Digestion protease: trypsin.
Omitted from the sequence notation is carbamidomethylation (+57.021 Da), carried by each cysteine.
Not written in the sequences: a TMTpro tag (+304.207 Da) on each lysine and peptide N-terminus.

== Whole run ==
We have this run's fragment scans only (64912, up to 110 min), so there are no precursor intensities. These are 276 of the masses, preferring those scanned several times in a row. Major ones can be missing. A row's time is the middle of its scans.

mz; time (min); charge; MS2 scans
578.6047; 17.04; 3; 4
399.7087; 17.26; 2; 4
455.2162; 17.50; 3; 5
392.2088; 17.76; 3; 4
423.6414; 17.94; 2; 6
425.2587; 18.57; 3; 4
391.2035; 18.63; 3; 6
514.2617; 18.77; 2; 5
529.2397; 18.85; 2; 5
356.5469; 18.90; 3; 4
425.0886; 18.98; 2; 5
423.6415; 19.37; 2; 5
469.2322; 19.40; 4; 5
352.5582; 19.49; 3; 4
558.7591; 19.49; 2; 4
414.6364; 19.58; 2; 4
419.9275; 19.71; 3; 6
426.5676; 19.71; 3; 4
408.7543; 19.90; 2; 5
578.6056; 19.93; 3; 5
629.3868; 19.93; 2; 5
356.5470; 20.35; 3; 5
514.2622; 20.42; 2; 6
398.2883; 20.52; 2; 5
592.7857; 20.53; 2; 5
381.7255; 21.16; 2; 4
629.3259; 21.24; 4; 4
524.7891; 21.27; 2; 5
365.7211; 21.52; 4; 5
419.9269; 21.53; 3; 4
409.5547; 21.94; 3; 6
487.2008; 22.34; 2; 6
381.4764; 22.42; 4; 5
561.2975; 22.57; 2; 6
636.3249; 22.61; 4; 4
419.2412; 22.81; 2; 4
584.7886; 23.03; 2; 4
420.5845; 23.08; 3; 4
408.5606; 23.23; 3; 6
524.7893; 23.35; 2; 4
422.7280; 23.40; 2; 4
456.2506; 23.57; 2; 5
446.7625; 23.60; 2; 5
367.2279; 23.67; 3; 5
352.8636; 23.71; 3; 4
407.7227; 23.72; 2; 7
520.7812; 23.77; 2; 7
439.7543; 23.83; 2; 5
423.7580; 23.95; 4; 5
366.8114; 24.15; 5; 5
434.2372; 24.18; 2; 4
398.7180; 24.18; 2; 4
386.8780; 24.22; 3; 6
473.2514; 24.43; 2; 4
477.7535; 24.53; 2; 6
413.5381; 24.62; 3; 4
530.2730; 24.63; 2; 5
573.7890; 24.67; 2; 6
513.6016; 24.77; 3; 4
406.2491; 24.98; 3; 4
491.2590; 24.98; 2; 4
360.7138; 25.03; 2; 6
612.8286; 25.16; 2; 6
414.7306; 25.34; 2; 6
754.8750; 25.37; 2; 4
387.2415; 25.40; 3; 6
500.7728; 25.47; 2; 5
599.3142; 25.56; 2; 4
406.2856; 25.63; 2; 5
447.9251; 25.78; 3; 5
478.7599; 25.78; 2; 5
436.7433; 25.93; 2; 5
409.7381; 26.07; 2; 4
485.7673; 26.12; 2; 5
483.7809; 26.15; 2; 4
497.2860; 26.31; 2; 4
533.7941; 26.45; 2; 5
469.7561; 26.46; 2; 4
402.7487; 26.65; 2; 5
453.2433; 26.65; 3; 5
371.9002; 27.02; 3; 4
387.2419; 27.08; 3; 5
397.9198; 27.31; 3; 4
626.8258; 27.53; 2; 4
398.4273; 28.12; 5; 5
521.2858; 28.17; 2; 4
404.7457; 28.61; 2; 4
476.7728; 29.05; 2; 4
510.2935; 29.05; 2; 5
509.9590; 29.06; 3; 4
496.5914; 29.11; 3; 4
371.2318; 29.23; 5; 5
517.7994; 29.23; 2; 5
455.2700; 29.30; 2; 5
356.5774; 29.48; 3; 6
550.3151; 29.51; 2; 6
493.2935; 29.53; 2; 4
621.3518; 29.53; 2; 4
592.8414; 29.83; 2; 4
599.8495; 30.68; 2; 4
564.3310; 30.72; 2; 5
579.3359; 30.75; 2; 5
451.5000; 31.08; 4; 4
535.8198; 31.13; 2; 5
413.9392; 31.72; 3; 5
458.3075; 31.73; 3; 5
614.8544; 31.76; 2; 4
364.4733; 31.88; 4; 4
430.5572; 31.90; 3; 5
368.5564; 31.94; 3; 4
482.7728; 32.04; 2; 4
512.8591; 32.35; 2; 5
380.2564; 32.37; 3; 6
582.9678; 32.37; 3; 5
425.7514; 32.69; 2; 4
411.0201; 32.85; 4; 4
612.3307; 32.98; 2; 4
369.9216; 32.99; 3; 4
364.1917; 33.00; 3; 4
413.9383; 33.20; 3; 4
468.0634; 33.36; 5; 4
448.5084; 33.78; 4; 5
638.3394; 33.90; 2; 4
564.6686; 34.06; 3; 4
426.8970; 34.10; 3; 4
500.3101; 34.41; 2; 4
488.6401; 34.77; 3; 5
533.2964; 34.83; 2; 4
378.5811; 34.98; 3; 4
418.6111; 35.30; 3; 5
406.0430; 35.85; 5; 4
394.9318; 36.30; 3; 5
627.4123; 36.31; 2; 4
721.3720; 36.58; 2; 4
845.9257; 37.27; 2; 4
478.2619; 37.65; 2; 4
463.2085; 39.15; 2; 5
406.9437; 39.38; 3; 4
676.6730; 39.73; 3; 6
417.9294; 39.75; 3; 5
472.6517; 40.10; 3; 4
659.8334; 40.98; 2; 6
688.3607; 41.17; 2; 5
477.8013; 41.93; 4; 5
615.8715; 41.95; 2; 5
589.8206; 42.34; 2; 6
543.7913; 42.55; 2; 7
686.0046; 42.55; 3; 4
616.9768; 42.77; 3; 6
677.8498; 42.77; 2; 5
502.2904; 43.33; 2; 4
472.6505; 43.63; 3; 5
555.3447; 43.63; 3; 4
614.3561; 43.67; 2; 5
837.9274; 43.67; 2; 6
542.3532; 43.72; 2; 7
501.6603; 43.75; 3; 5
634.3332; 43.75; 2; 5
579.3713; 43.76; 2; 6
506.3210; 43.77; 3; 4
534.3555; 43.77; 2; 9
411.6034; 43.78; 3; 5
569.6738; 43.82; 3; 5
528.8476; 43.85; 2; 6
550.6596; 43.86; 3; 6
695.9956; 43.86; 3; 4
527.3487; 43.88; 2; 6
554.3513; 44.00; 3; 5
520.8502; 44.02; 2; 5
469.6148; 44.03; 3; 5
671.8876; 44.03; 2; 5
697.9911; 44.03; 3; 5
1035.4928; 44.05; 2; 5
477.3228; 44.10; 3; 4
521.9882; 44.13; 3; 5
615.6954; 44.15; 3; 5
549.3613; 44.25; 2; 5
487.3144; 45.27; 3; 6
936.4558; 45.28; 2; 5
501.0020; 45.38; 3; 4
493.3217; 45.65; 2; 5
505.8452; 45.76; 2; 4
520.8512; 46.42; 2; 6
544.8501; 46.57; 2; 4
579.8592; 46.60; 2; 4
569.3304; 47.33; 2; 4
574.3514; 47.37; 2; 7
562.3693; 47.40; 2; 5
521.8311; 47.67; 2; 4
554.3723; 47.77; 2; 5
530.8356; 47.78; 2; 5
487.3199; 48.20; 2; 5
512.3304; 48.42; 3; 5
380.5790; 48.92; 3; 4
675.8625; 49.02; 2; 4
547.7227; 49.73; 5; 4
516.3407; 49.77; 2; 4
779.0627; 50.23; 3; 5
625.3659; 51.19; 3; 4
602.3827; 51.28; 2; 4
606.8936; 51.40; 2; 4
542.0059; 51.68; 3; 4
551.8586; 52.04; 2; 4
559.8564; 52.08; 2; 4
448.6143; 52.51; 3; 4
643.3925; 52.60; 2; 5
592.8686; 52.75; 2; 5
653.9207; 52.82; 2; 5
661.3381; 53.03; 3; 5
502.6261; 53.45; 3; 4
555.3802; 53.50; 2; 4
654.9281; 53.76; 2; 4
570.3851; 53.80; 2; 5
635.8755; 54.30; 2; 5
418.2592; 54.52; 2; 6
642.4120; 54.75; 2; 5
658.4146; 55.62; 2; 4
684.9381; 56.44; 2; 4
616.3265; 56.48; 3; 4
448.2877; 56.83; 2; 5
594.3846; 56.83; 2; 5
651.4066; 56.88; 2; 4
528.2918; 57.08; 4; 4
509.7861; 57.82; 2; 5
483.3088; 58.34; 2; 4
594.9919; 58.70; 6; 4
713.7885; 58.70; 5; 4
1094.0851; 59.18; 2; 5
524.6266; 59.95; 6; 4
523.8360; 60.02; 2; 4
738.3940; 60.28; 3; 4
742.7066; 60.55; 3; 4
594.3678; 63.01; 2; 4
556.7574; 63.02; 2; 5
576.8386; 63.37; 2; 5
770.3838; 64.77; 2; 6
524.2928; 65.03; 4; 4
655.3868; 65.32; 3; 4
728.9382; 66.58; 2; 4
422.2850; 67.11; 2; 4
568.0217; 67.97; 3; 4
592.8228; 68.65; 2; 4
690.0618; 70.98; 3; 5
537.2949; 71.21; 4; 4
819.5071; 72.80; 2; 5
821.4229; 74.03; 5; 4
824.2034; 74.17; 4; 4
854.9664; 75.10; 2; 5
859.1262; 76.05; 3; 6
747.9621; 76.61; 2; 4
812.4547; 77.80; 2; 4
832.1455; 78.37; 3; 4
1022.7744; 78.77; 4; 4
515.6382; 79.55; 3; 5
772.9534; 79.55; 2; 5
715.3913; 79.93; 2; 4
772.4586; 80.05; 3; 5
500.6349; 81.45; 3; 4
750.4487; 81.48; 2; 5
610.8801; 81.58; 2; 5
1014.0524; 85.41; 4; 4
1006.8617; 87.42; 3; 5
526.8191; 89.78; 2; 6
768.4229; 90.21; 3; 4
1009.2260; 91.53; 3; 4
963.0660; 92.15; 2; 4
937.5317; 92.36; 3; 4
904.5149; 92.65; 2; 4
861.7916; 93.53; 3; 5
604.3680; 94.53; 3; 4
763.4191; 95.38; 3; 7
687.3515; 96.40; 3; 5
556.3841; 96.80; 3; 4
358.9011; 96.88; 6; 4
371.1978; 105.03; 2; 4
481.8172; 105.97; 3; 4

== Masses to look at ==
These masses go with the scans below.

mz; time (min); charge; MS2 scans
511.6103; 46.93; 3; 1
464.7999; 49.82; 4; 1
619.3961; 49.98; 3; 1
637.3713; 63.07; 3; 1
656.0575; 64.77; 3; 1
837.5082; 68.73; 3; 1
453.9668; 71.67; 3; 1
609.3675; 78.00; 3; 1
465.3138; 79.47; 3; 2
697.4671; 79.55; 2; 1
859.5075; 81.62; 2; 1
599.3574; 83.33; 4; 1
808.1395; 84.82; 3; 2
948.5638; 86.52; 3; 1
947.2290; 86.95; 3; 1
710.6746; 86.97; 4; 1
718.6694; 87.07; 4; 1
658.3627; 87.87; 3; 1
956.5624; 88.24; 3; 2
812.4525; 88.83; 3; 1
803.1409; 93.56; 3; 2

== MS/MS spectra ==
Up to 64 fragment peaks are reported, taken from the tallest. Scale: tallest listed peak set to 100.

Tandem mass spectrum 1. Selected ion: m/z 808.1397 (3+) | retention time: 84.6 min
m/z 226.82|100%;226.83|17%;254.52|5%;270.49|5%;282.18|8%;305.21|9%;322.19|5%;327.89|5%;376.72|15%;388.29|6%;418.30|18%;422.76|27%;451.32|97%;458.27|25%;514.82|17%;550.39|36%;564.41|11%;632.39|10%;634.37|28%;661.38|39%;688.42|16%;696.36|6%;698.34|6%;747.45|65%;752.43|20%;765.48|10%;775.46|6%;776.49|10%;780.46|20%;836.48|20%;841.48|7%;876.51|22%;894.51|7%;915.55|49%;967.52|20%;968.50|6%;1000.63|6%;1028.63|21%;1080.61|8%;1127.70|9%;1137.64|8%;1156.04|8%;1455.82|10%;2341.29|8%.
Labelled peaks: 451.32 is y1, 550.39 is y2, 765.48 is y4, 894.51 is y5, 1080.61 is y7, 1137.64 is y8, 634.37 is b3, 747.45 is b4, 915.55 is b6, 1028.63 is b7, 1127.70 is b8, 876.51 is y5-H2O, 282.18 is int LPA, 305.21 is tag ion
Proposed peptides:
1. SLELPAIVGTGSVT[Formyl]SQVK, 0.80
2. SLELPAIVGTGSVTS[Formyl]QVK, 0.10
These differ only in where the modification sits.

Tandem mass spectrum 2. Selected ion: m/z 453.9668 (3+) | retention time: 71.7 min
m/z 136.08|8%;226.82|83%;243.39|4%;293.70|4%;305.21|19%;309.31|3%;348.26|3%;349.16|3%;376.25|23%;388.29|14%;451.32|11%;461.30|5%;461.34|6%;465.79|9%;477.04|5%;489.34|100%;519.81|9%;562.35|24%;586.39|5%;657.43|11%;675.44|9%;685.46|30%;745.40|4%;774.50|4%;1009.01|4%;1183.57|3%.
Labelled peaks: 451.32 is y1, 562.35 is y2, 675.44 is y3, 774.50 is y4, 376.25 is b1, 489.34 is b2, 586.39 is b3, 685.46 is b4, 657.43 is y3-H2O, 348.26 is a1, 461.34 is a2, 305.21 is tag ion
Proposed peptides:
1. ALPVLE[Dehydrated]K, 0.90

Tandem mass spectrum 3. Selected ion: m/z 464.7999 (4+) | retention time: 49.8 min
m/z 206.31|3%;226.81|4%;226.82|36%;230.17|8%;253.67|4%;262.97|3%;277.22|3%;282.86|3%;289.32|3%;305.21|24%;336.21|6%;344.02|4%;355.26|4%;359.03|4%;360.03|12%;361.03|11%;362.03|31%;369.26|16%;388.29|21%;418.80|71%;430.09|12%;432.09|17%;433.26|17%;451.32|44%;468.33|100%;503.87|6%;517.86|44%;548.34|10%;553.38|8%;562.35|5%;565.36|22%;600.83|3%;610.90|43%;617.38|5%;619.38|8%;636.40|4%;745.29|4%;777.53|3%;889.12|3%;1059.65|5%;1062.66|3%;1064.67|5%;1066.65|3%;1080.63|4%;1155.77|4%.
Labelled peaks: 451.32 is y1, 565.36 is y2, 636.40 is y3, 369.26 is b1++, 418.80 is b2++, 468.33 is b3++, 517.86 is b4++, 553.38 is b5++, 610.90 is b6++, 548.34 is y2-NH3, 305.21 is tag ion
Proposed peptides:
1. KVVVADANK, 0.99

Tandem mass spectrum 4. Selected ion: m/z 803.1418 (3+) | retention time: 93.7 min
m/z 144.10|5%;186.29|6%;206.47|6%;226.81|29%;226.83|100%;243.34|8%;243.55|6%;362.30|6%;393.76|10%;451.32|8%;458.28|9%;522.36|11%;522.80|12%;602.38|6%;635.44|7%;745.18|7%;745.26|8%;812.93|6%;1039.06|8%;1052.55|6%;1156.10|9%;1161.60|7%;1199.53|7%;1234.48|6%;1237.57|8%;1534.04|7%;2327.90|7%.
Labelled peaks: 451.32 is y1, 522.36 is y2, 635.44 is y3, 602.38 is b3
Proposed peptides:
1. TPVLAEELAVNLM[Oxidation]AIAK, 0.90

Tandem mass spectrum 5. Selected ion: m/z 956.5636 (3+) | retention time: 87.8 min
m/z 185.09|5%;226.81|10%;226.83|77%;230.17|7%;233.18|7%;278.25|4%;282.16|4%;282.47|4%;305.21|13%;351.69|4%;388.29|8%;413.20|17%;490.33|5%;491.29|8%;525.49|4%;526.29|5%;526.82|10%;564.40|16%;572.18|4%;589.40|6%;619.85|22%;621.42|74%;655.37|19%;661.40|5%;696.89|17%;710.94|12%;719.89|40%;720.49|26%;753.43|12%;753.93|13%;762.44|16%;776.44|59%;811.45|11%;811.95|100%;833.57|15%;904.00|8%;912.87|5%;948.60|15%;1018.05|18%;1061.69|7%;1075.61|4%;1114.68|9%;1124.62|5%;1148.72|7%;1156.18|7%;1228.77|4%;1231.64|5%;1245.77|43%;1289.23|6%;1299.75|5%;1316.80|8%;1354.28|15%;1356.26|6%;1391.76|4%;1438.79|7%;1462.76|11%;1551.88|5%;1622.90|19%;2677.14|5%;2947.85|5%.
Labelled peaks: 564.40 is y2, 621.42 is y3, 720.49 is y4, 833.57 is y5, 948.60 is y6, 1061.69 is y7, 1148.72 is y8, 1245.77 is y9, 1316.80 is y10, 491.29 is b1, 526.82 is b3++, 619.85 is b5++, 655.37 is b6++, 1438.79 is b7, 719.89 is b7++, 1551.88 is b8, 776.44 is b8++, 1622.90 is b9, 811.95 is b9++, 904.00 is b11++, 1018.05 is b13++, 185.09 is int PS, 413.20 is int PSLD, 490.33 is int GK, 526.29 is int PSLDL, 305.21 is tag ion
Proposed peptides:
1. WKEGEAT[Formyl]LAPSLDLVGKI, 0.90

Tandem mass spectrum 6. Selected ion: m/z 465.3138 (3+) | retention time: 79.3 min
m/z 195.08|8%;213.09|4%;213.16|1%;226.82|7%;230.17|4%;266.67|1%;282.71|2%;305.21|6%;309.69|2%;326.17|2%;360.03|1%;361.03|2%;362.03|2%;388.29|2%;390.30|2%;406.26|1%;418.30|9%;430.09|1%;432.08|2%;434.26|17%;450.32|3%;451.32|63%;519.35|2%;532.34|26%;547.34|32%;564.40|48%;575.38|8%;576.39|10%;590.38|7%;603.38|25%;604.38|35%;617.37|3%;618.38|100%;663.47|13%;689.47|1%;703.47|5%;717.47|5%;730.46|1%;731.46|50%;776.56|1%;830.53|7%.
Labelled peaks: 451.32 is y1, 564.40 is y2, 282.71 is y2++, 663.47 is y3, 776.56 is y4, 434.26 is b1, 547.34 is b2, 618.38 is b3, 731.46 is b4, 830.53 is b5, 406.26 is a1, 519.35 is a2, 590.38 is a3, 703.47 is a4, 213.16 is int IV, 305.21 is tag ion
Proposed peptides:
1. ELAIVLK, 0.95

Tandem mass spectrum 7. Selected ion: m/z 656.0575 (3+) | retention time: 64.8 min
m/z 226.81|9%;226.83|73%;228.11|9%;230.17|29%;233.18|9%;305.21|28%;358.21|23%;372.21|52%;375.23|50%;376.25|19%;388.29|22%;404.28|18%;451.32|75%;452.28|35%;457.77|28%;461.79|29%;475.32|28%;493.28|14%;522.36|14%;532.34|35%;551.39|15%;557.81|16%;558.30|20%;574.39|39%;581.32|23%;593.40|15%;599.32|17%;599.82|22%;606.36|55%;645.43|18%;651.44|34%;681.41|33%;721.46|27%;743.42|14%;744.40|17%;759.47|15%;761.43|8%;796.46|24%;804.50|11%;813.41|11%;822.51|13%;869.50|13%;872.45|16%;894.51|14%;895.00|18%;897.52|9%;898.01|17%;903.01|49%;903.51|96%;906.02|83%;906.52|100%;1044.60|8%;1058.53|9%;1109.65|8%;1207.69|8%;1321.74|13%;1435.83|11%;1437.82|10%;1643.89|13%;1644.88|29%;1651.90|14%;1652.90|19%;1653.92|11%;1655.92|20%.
Labelled peaks: 375.23 is y3, 461.79 is y5++, 1207.69 is y8, 1321.74 is y9, 376.25 is b1, 532.34 is b3, 645.43 is b4, 759.47 is b5, 1044.60 is b8, 796.46 is b10++, 305.21 is tag ion
Proposed peptides:
1. AGVLNLGDKDLSR, 0.90

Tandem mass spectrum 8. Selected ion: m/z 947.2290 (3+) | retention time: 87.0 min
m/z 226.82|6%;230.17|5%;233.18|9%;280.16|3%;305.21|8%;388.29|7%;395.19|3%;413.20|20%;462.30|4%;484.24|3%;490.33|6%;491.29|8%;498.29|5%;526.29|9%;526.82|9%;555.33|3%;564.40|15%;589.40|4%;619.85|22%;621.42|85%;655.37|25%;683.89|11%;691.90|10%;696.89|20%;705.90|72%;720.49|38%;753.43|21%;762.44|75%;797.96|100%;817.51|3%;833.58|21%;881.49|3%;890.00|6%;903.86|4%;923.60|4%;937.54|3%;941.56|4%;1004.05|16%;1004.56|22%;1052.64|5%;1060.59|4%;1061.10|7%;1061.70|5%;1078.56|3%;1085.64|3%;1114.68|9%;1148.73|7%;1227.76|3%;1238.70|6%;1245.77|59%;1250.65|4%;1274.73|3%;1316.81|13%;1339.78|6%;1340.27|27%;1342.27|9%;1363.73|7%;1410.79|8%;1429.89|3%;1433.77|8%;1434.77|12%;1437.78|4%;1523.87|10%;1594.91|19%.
Relative to scan 5, this peptide measures about 28.00 Da lighter. The peaks in common include that scan's b6++, y2, y3, y4, y5, y8, y9 and y10. Shifted by that mass, divided by the ion's charge: scan 5's b7 to 1410.79, b7++ to 705.90, b8 to 1523.87, b8++ to 762.44, b9 to 1594.91.
Labelled peaks: 564.40 is y2, 621.42 is y3, 720.49 is y4, 833.58 is y5, 1148.73 is y8, 1245.77 is y9, 1316.81 is y10, 1429.89 is y11, 491.29 is b1, 923.60 is b2, 462.30 is b2++, 1052.64 is b3, 526.82 is b3++, 555.33 is b4++, 1238.70 is b5, 619.85 is b5++, 655.37 is b6++, 1410.79 is b7, 705.90 is b7++, 1523.87 is b8, 762.44 is b8++, 1594.91 is b9, 797.96 is b9++, 890.00 is b11++, 1004.05 is b13++, 1060.59 is b14++, 1227.76 is y9-H2O, 696.89 is b7-H2O++, 753.43 is b8-H2O++, 881.49 is b11-NH3++, 937.54 is b12-H2O++, 941.56 is precursor-NH3+++, 413.20 is int PSLD, 490.33 is int GK, 526.29 is int PSLDL, 589.40 is int VGK, 305.21 is tag ion, 1004.56 is b13++ M+1, 1061.10 is b14++ M+1
Proposed peptides:
1. WKEGEATLAPSLDLVGKI, 0.99

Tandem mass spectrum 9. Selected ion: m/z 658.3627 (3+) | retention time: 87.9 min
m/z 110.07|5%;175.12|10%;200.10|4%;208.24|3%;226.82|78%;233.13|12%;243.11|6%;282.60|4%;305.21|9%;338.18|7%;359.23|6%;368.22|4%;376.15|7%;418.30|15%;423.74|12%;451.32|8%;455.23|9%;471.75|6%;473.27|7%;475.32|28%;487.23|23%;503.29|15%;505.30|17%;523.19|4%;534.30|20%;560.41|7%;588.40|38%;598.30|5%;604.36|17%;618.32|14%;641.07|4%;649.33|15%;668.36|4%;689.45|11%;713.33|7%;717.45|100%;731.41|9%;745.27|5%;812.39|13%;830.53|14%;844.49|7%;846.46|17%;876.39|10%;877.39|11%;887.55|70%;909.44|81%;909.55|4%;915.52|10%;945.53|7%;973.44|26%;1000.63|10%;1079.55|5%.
Labelled peaks: 175.12 is y1, 338.18 is y2, 598.30 is y4, 713.33 is y5, 876.39 is y6, 973.44 is y7, 487.23 is y7++, 418.30 is b1, 475.32 is b2, 588.40 is b3, 717.45 is b4, 830.53 is b5, 887.55 is b6, 1000.63 is b7, 534.30 is y4-CH4SO, 649.33 is y5-CH4SO, 812.39 is y6-CH4SO, 909.44 is y7-CH4SO, 455.23 is y7-CH4SO++, 1079.55 is y9-CH4SO, 560.41 is a3, 689.45 is a4, 376.15 is int PYD, 523.19 is int PYDM[Oxidation], 305.21 is tag ion, 877.39 is y6 M+1
Proposed peptides:
1. IGLELGLPYDM[Oxidation]LYR, 0.99

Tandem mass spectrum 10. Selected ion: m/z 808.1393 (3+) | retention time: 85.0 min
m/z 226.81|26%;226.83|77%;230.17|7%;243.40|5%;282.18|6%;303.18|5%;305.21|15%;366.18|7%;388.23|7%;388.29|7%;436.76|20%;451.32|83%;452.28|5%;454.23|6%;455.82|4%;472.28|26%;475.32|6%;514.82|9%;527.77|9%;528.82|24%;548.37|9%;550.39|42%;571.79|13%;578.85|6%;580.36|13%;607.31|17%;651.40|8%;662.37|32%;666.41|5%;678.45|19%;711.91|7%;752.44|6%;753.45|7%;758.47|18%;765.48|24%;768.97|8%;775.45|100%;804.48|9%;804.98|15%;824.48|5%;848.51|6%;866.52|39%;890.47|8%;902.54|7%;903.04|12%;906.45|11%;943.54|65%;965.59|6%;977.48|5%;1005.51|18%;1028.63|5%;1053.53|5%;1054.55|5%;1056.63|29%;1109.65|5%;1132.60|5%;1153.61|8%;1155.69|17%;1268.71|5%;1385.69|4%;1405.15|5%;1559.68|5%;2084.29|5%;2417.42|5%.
Labelled peaks: 451.32 is y1, 550.39 is y2, 678.45 is y3, 765.48 is y4, 866.52 is y5, 965.59 is y6, 1109.65 is y8, 824.48 is y14++, 662.37 is b3, 775.45 is b4, 943.54 is b6, 1056.63 is b7, 1155.69 is b8, 848.51 is y5-H2O, 1028.63 is a7, 282.18 is int LPA, 305.21 is tag ion
Proposed peptides:
1. S[Formyl]LELPAIVGTGSVTSQVK, 0.85

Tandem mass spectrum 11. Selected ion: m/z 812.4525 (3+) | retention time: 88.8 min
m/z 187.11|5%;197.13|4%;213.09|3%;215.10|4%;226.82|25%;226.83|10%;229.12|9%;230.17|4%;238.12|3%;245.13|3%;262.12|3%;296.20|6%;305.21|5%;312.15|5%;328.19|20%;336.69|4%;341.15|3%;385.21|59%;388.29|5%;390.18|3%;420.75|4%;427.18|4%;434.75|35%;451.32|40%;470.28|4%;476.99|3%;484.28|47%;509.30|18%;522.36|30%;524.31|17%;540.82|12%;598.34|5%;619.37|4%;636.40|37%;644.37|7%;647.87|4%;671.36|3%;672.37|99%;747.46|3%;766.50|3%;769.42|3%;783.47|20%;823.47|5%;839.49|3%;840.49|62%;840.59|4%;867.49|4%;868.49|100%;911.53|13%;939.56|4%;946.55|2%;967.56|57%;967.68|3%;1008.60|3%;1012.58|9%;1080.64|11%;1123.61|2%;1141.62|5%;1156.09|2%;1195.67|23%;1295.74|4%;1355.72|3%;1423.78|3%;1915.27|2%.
Labelled peaks: 451.32 is y1, 522.36 is y2, 636.40 is y3, 783.47 is y4, 840.49 is y5, 420.75 is y5++, 911.53 is y6, 1012.58 is y7, 1141.62 is y8, 1355.72 is y10, 509.30 is b2, 672.37 is b3, 769.42 is b4, 868.49 is b5, 967.56 is b6, 1080.64 is b7, 1195.67 is b8, 1423.78 is b10, 619.37 is y3-NH3, 823.47 is y5-NH3, 1123.61 is y8-H2O, 644.37 is a3, 939.56 is a6, 187.11 is int DV-CO, 197.13 is int PV, 215.10 is int DV, 229.12 is int ID, 262.12 is int FN, 296.20 is int PVV, 328.19 is int VID, 390.18 is int AGFN, 524.31 is int PVVID, 305.21 is tag ion
Proposed peptides:
1. GFYPVVIDVETAGFNAK, 0.99

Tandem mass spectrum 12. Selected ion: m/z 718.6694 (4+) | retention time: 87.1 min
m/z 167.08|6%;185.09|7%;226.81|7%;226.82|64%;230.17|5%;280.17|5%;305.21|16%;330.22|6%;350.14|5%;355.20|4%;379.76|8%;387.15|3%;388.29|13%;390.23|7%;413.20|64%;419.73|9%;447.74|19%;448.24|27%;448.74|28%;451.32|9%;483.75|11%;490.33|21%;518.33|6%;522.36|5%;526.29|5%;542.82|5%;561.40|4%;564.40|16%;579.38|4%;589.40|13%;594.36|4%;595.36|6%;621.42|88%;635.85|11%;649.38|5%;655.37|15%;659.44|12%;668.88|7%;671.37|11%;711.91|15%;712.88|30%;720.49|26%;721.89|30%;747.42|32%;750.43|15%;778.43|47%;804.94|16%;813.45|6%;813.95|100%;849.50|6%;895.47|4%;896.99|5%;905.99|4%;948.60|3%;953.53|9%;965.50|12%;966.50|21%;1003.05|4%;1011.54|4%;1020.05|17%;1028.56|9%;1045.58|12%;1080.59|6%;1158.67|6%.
Against scan 8, the neutral mass is about 31.98 Da heavier. The peaks in common include scan 8's y2, y3 and y4. Shifted by that mass, divided by the ion's charge: scan 8's b3++ to 542.82, b5++ to 635.85, b6++ to 671.37, b7++ to 721.89, b8++ to 778.43.
Labelled peaks: 564.40 is y2, 621.42 is y3, 720.49 is y4, 948.60 is y6, 542.82 is b3++, 635.85 is b5++, 671.37 is b6++, 721.89 is b7++, 778.43 is b8++, 813.95 is b9++, 905.99 is b11++, 1020.05 is b13++, 712.88 is b7-H2O++, 804.94 is b9-H2O++, 896.99 is b11-H2O++, 953.53 is b12-H2O++, 1011.54 is b13-NH3++, 167.08 is int PS-H2O, 185.09 is int PS, 387.15 is int EGEA, 413.20 is int PSLD, 490.33 is int GK, 526.29 is int PSLDL, 589.40 is int VGK, 305.21 is tag ion
Proposed peptides:
1. W[Dioxidation]KEGEATLAPSLDLVGKI, 0.85

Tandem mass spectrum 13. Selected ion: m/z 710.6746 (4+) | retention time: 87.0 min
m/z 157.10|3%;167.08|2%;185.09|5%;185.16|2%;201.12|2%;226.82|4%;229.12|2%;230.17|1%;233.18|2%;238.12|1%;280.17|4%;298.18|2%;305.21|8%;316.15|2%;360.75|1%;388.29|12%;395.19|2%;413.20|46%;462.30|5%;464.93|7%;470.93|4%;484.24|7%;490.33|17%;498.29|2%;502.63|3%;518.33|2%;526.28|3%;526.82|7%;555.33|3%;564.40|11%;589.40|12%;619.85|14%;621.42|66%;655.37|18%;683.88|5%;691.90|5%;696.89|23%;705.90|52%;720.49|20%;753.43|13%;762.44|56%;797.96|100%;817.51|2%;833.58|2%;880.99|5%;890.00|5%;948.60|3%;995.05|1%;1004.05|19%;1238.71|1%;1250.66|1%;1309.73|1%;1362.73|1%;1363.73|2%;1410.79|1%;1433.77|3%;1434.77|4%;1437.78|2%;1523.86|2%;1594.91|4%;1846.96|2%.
The same neutral mass as scan 8, at another charge and at about the same time. Shared peaks include that scan's b9, b9++, b11++, b13++, y2, y3, y4 and y5.
Labelled peaks: 564.40 is y2, 621.42 is y3, 720.49 is y4, 360.75 is y4++, 833.58 is y5, 948.60 is y6, 462.30 is b2++, 526.82 is b3++, 555.33 is b4++, 1238.71 is b5, 619.85 is b5++, 1309.73 is b6, 655.37 is b6++, 1410.79 is b7, 705.90 is b7++, 1523.86 is b8, 762.44 is b8++, 1594.91 is b9, 797.96 is b9++, 890.00 is b11++, 1004.05 is b13++, 696.89 is b7-H2O++, 753.43 is b8-H2O++, 880.99 is b11-H2O++, 995.05 is b13-H2O++, 157.10 is int VG, 167.08 is int PS-H2O, 185.09 is int PS, 201.12 is int SL, 229.12 is int LD, 280.17 is int PSL-H2O, 298.18 is int PSL, 316.15 is int SLD, 413.20 is int PSLD, 490.33 is int GK, 526.28 is int PSLDL, 589.40 is int VGK, 305.21 is tag ion
Proposed peptides:
1. WKEGEATLAPSLDLVGKI, 0.99

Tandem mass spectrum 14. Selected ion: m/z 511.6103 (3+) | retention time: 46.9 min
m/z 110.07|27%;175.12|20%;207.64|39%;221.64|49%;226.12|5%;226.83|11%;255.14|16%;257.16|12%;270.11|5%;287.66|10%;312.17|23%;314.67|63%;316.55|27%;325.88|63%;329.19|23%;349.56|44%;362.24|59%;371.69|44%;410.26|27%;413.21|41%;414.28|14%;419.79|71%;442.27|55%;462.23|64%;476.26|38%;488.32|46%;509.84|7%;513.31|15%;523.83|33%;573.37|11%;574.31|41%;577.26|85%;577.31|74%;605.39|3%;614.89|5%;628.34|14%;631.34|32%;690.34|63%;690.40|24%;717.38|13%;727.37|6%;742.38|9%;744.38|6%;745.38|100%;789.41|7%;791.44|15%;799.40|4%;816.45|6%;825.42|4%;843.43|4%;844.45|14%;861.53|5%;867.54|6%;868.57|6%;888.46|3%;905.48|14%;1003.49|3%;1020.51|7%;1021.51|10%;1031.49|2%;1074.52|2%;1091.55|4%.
Labelled peaks: 175.12 is y1, 329.19 is y3, 476.26 is y4, 577.31 is y5, 690.40 is y6, 791.44 is y7, 905.48 is y8, 1020.51 is y9, 1091.55 is y10, 442.27 is b1, 221.64 is b1++, 513.31 is b2, 257.16 is b2++, 628.34 is b3, 314.67 is b3++, 742.38 is b4, 371.69 is b4++, 843.43 is b5, 631.34 is b9++, 255.14 is y2-NH3, 312.17 is y3-NH3, 888.46 is y8-NH3, 1003.49 is y9-NH3, 1074.52 is y10-NH3, 825.42 is b5-H2O, 413.21 is b5-H2O++, 414.28 is a1, 110.07 is immonium H
Proposed peptides:
1. HADNTLTFGPR, 0.99

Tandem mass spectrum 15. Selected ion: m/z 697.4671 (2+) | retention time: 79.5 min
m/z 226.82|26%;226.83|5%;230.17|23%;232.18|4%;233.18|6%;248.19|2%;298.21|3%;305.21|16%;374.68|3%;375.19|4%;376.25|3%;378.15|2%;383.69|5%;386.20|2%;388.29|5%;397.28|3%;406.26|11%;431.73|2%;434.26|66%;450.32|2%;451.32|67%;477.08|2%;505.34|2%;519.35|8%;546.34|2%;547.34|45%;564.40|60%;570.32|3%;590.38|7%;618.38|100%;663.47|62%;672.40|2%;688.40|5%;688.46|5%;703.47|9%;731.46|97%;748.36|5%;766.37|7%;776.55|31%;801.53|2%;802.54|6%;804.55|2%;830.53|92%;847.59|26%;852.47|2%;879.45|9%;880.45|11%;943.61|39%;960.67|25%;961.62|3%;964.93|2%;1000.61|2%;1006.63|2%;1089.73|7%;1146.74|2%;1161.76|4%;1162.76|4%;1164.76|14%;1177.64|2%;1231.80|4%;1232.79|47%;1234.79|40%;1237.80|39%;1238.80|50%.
The same neutral mass as scan 6, in a different charge state and at about the same time. Shared peaks include that scan's b2, b3, b4, b5, y1, y2, y3 and y4.
Labelled peaks: 451.32 is y1, 564.40 is y2, 663.47 is y3, 776.55 is y4, 847.59 is y5, 960.67 is y6, 434.26 is b1, 547.34 is b2, 618.38 is b3, 731.46 is b4, 830.53 is b5, 943.61 is b6, 406.26 is a1, 519.35 is a2, 590.38 is a3, 703.47 is a4, 802.54 is a5, 688.46 is precursor-H2O++, 298.21 is int LAI, 397.28 is int LAIV, 305.21 is tag ion
Proposed peptides:
1. ELAIVLK, 0.98

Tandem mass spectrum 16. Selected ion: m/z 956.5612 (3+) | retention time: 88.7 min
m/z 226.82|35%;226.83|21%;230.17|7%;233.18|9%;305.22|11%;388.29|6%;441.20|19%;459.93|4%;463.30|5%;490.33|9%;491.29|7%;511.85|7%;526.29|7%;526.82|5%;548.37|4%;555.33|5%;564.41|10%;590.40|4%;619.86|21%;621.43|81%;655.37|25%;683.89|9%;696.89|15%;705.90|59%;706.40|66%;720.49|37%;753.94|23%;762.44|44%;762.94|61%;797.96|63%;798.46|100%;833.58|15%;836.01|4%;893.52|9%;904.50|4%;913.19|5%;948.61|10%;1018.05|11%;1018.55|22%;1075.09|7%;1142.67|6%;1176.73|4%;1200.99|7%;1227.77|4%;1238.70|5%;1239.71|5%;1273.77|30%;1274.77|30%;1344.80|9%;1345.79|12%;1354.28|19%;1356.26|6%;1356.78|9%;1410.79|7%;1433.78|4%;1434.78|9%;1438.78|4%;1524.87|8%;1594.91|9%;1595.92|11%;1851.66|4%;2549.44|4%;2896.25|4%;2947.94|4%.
Same precursor as scan 5. A modification may sit on another residue here, which would move the fragments between the two sites. The peaks in common include scan 5's b5++, b6++, b13++, y2, y3, y4, y5 and y6.
Labelled peaks: 564.41 is y2, 621.43 is y3, 720.49 is y4, 833.58 is y5, 948.61 is y6, 1273.77 is y9, 1344.80 is y10, 491.29 is b1, 526.82 is b3++, 555.33 is b4++, 1238.70 is b5, 619.86 is b5++, 655.37 is b6++, 1410.79 is b7, 705.90 is b7++, 762.44 is b8++, 1594.91 is b9, 797.96 is b9++, 1018.05 is b13++, 696.89 is b7-H2O++, 463.30 is a1, 441.20 is int PS[Formyl]LD, 490.33 is int GK, 305.22 is tag ion, 706.40 is b7++ M+1, 762.94 is b8++ M+1, 798.46 is b9++ M+1, 1018.55 is b13++ M+1, 1239.71 is b5 M+1, 1274.77 is y9 M+1, 1345.79 is y10 M+1, 1595.92 is b9 M+1
Proposed peptides:
1. WKEGEATLAPS[Formyl]LDLVGKI, 0.85

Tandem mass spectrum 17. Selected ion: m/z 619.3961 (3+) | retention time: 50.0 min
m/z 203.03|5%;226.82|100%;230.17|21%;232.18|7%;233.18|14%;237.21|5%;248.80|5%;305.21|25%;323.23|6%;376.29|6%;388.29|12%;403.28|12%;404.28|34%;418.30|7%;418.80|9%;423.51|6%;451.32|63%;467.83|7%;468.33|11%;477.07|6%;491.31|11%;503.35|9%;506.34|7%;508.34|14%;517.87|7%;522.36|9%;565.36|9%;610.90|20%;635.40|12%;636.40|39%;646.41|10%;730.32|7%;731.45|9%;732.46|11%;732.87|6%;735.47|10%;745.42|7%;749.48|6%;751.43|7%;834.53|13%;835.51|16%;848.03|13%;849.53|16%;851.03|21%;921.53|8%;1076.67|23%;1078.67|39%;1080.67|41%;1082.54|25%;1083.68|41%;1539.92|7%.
Same neutral mass as scan 3, at another charge and at about the same time. Recurring here: scan 3's b2++, b3++, b4++, b6++, y1, y2 and y3.
Labelled peaks: 451.32 is y1, 565.36 is y2, 636.40 is y3, 751.43 is y4, 921.53 is y6, 418.80 is b2++, 468.33 is b3++, 517.87 is b4++, 610.90 is b6++, 646.41 is b7++, 305.21 is tag ion
Proposed peptides:
1. KVVVADANK, 0.98

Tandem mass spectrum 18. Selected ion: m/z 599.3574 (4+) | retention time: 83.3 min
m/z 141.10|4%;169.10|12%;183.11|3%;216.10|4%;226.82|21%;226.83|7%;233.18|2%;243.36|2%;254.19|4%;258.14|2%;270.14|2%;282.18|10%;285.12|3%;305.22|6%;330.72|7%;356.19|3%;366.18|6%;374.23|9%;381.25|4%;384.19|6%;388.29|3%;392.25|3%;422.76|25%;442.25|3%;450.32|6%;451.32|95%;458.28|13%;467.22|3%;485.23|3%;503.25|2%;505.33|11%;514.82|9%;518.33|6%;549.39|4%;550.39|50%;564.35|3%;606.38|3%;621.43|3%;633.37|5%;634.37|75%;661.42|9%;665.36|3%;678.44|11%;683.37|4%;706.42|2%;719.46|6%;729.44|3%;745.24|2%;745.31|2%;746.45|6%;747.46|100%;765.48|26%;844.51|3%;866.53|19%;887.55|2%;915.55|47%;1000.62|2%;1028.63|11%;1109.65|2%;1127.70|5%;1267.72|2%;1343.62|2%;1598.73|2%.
Compared with scan 10, this peptide measures about 28.00 Da lighter. Shared peaks include that scan's y1, y2, y3, y4, y5 and y8. Shifted by that mass: scan 10's b3 to 634.37, b4 to 747.46, b6 to 915.55, b7 to 1028.63, b8 to 1127.70.
Labelled peaks: 451.32 is y1, 550.39 is y2, 678.44 is y3, 765.48 is y4, 866.53 is y5, 1109.65 is y8, 1267.72 is y10, 392.25 is b1, 505.33 is b2, 634.37 is b3, 747.46 is b4, 844.51 is b5, 915.55 is b6, 1028.63 is b7, 1127.70 is b8, 661.42 is y3-NH3, 729.44 is b4-H2O, 606.38 is a3, 719.46 is a4, 887.55 is a6, 141.10 is int PA-CO, 169.10 is int PA, 216.10 is int SQ, 258.14 is int VGT, 282.18 is int LPA, 381.25 is int PAIV, 305.22 is tag ion
Proposed peptides:
1. SLELPAIVGTGSVTSQVK, 0.99

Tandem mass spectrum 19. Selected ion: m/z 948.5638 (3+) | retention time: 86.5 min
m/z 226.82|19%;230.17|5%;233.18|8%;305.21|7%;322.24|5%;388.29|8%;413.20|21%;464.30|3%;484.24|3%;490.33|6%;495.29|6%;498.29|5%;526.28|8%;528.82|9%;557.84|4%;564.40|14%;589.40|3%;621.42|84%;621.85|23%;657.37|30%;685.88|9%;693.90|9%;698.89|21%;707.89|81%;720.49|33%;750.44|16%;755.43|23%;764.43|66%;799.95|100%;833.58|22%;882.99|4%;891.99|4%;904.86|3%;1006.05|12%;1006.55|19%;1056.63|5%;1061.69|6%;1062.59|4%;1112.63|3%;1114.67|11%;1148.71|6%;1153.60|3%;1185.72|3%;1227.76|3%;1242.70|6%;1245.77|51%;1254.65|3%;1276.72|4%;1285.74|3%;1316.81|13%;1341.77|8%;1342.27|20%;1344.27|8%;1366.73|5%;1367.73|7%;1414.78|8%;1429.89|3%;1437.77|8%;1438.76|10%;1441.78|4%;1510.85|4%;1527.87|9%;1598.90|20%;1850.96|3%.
Compared with scan 13, the neutral mass is about 4.00 Da heavier. Recurring here: that scan's y2, y3, y4 and y5. Shifted by that mass, divided by the ion's charge: scan 13's b2++ to 464.30, b3++ to 528.82, b5 to 1242.70, b5++ to 621.85, b6++ to 657.37.
Labelled peaks: 564.40 is y2, 621.42 is y3, 720.49 is y4, 833.58 is y5, 1061.69 is y7, 1148.71 is y8, 1245.77 is y9, 1316.81 is y10, 1429.89 is y11, 495.29 is b1, 464.30 is b2++, 1056.63 is b3, 528.82 is b3++, 1242.70 is b5, 621.85 is b5++, 657.37 is b6++, 1414.78 is b7, 707.89 is b7++, 1527.87 is b8, 764.43 is b8++, 1598.90 is b9, 799.95 is b9++, 891.99 is b11++, 1006.05 is b13++, 1062.59 is b14++, 1227.76 is y9-H2O, 698.89 is b7-H2O++, 755.43 is b8-H2O++, 882.99 is b11-H2O++, 413.20 is int PSLD, 490.33 is int GK, 526.28 is int PSLDL, 589.40 is int VGK, 305.21 is tag ion, 1006.55 is b13++ M+1
Proposed peptides:
1. W[Trp->Kynurenin]KEGEATLAPSLDLVGKI, 0.90

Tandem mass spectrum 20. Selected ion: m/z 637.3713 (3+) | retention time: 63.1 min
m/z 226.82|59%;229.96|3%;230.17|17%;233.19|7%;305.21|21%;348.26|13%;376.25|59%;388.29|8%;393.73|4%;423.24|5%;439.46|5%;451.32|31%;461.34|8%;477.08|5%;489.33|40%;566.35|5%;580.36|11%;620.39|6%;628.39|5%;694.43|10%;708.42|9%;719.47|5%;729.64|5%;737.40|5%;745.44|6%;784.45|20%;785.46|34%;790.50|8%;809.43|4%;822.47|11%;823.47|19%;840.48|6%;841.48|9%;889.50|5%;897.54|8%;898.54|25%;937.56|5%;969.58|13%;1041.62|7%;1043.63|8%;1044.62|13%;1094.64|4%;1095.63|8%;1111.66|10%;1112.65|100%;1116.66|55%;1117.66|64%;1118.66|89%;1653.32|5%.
Labelled peaks: 451.32 is y1, 566.35 is y2, 708.42 is y4, 423.24 is y5++, 620.39 is b3, 719.47 is b4, 790.50 is b5, 937.56 is b6, 305.21 is tag ion
Proposed peptides:
1. TITVAFQHAADK, 0.90

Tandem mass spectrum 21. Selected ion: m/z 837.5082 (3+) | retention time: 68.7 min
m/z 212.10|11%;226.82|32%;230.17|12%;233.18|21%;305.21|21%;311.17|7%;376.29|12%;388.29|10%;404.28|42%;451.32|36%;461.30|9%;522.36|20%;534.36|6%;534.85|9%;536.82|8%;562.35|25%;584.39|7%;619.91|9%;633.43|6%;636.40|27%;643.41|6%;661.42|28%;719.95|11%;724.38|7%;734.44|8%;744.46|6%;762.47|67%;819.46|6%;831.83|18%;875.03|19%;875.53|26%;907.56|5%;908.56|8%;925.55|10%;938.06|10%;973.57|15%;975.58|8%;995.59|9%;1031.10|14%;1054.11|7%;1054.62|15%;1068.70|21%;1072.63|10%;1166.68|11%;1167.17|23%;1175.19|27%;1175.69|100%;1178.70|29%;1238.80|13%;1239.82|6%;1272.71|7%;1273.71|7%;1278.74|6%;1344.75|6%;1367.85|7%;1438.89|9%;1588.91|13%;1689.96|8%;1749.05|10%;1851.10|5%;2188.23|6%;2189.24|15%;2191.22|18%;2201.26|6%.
Labelled peaks: 451.32 is y1, 522.36 is y2, 636.40 is y3, 1068.70 is y4, 534.85 is y4++, 584.39 is y5++, 1238.80 is y6, 619.91 is y6++, 1367.85 is y7, 1438.89 is y8, 719.95 is y8++, 1749.05 is y11, 875.03 is y11++, 925.55 is y12++, 1054.11 is y15++, 404.28 is b1, 461.30 is b2, 562.35 is b3, 661.42 is b4, 762.47 is b5, 973.57 is b7, 1072.63 is b8, 1272.71 is b10, 938.06 is b13++, 643.41 is b4-H2O, 744.46 is b5-H2O, 1054.62 is b8-H2O, 376.29 is a1, 534.36 is a3, 633.43 is a4, 831.83 is precursor-NH3+++, 212.10 is int PN, 311.17 is int PNV, 305.21 is tag ion, 875.53 is y11++ M+1, 1273.71 is b10 M+1
Proposed peptides:
1. VGTVTPNVAEAVKNAK, 0.99

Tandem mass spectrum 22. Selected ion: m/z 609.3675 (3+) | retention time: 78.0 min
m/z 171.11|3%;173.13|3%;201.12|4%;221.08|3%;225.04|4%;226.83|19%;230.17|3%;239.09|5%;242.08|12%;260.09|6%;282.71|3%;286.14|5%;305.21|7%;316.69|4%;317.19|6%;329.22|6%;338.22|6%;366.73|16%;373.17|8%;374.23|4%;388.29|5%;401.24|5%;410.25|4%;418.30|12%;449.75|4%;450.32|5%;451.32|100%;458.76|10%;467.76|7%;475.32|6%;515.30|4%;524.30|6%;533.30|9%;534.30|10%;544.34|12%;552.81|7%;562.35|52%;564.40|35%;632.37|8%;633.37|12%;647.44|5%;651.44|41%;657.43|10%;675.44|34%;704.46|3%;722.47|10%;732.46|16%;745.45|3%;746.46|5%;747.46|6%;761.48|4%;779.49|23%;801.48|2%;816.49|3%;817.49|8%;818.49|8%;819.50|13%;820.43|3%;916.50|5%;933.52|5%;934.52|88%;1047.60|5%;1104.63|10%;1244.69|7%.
Labelled peaks: 451.32 is y1, 564.40 is y2, 282.71 is y2++, 651.44 is y3, 722.47 is y4, 779.49 is y5, 418.30 is b1, 475.32 is b2, 562.35 is b3, 675.44 is b4, 732.46 is b5, 819.50 is b6, 934.52 is b7, 1047.60 is b8, 1104.63 is b9, 704.46 is y4-H2O, 761.48 is y5-H2O, 544.34 is b3-H2O, 657.43 is b4-H2O, 801.48 is b6-H2O, 916.50 is b7-H2O, 1244.69 is b11-H2O, 647.44 is a4, 171.11 is int IG, 173.13 is int SI-CO, 201.12 is int SI, 242.08 is int GSD-H2O, 260.09 is int GSD, 286.14 is int DLG, 373.17 is int IGSD, 305.21 is tag ion
Proposed peptides:
1. LGSIGSDLGASIK, 0.99

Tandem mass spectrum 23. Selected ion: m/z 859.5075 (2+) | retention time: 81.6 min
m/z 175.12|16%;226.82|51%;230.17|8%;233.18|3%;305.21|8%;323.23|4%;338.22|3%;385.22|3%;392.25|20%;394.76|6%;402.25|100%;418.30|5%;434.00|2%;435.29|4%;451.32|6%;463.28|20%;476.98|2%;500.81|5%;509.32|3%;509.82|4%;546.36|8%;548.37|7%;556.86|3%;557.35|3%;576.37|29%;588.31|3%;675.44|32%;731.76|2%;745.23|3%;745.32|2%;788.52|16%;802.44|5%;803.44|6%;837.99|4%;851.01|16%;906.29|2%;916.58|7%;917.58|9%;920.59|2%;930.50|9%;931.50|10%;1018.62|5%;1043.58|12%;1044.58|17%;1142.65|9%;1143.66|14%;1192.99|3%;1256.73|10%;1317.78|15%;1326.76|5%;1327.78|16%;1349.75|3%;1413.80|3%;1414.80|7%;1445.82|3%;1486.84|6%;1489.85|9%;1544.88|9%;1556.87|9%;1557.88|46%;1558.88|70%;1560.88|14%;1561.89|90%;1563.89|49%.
Labelled peaks: 175.12 is y1, 402.25 is y4, 588.31 is y6, 802.44 is y8, 930.50 is y9, 1043.58 is y10, 1142.65 is y11, 1326.76 is y13, 392.25 is b1, 463.28 is b2, 576.37 is b3, 675.44 is b4, 788.52 is b5, 916.58 is b6, 385.22 is y4-NH3, 435.29 is a2, 548.37 is a3, 305.21 is tag ion, 931.50 is y9 M+1
Proposed peptides:
1. SALVIQTLAN[Deamidated]GAVR, 0.99

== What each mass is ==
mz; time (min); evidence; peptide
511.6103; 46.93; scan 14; HADNTLTFGPR
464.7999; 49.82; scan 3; KVVVADANK
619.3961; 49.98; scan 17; KVVVADANK
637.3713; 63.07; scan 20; TITVAFQHAADK
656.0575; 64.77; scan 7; AGVLNLGDKDLSR
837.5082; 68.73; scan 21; VGTVTPNVAEAVKNAK
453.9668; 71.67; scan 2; ALPVLE[Dehydrated]K
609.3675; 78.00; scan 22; LGSIGSDLGASIK
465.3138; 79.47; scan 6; ELAIVLK
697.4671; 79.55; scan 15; ELAIVLK
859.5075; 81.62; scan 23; SALVIQTLAN[Deamidated]GAVR
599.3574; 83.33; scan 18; SLELPAIVGTGSVTSQVK
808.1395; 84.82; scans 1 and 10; S[Formyl]LELPAIVGTGSVTSQVK
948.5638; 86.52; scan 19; W[Trp->Kynurenin]KEGEATLAPSLDLVGKI
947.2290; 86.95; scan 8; WKEGEATLAPSLDLVGKI
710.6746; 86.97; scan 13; WKEGEATLAPSLDLVGKI
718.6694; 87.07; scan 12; W[Dioxidation]KEGEATLAPSLDLVGKI
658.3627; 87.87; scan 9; IGLELGLPYDM[Oxidation]LYR
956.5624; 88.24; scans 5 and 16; WKEGEAT[Formyl]LAPSLDLVGKI
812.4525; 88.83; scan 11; GFYPVVIDVETAGFNAK
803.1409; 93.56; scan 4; TPVLAEELAVNLM[Oxidation]AIAK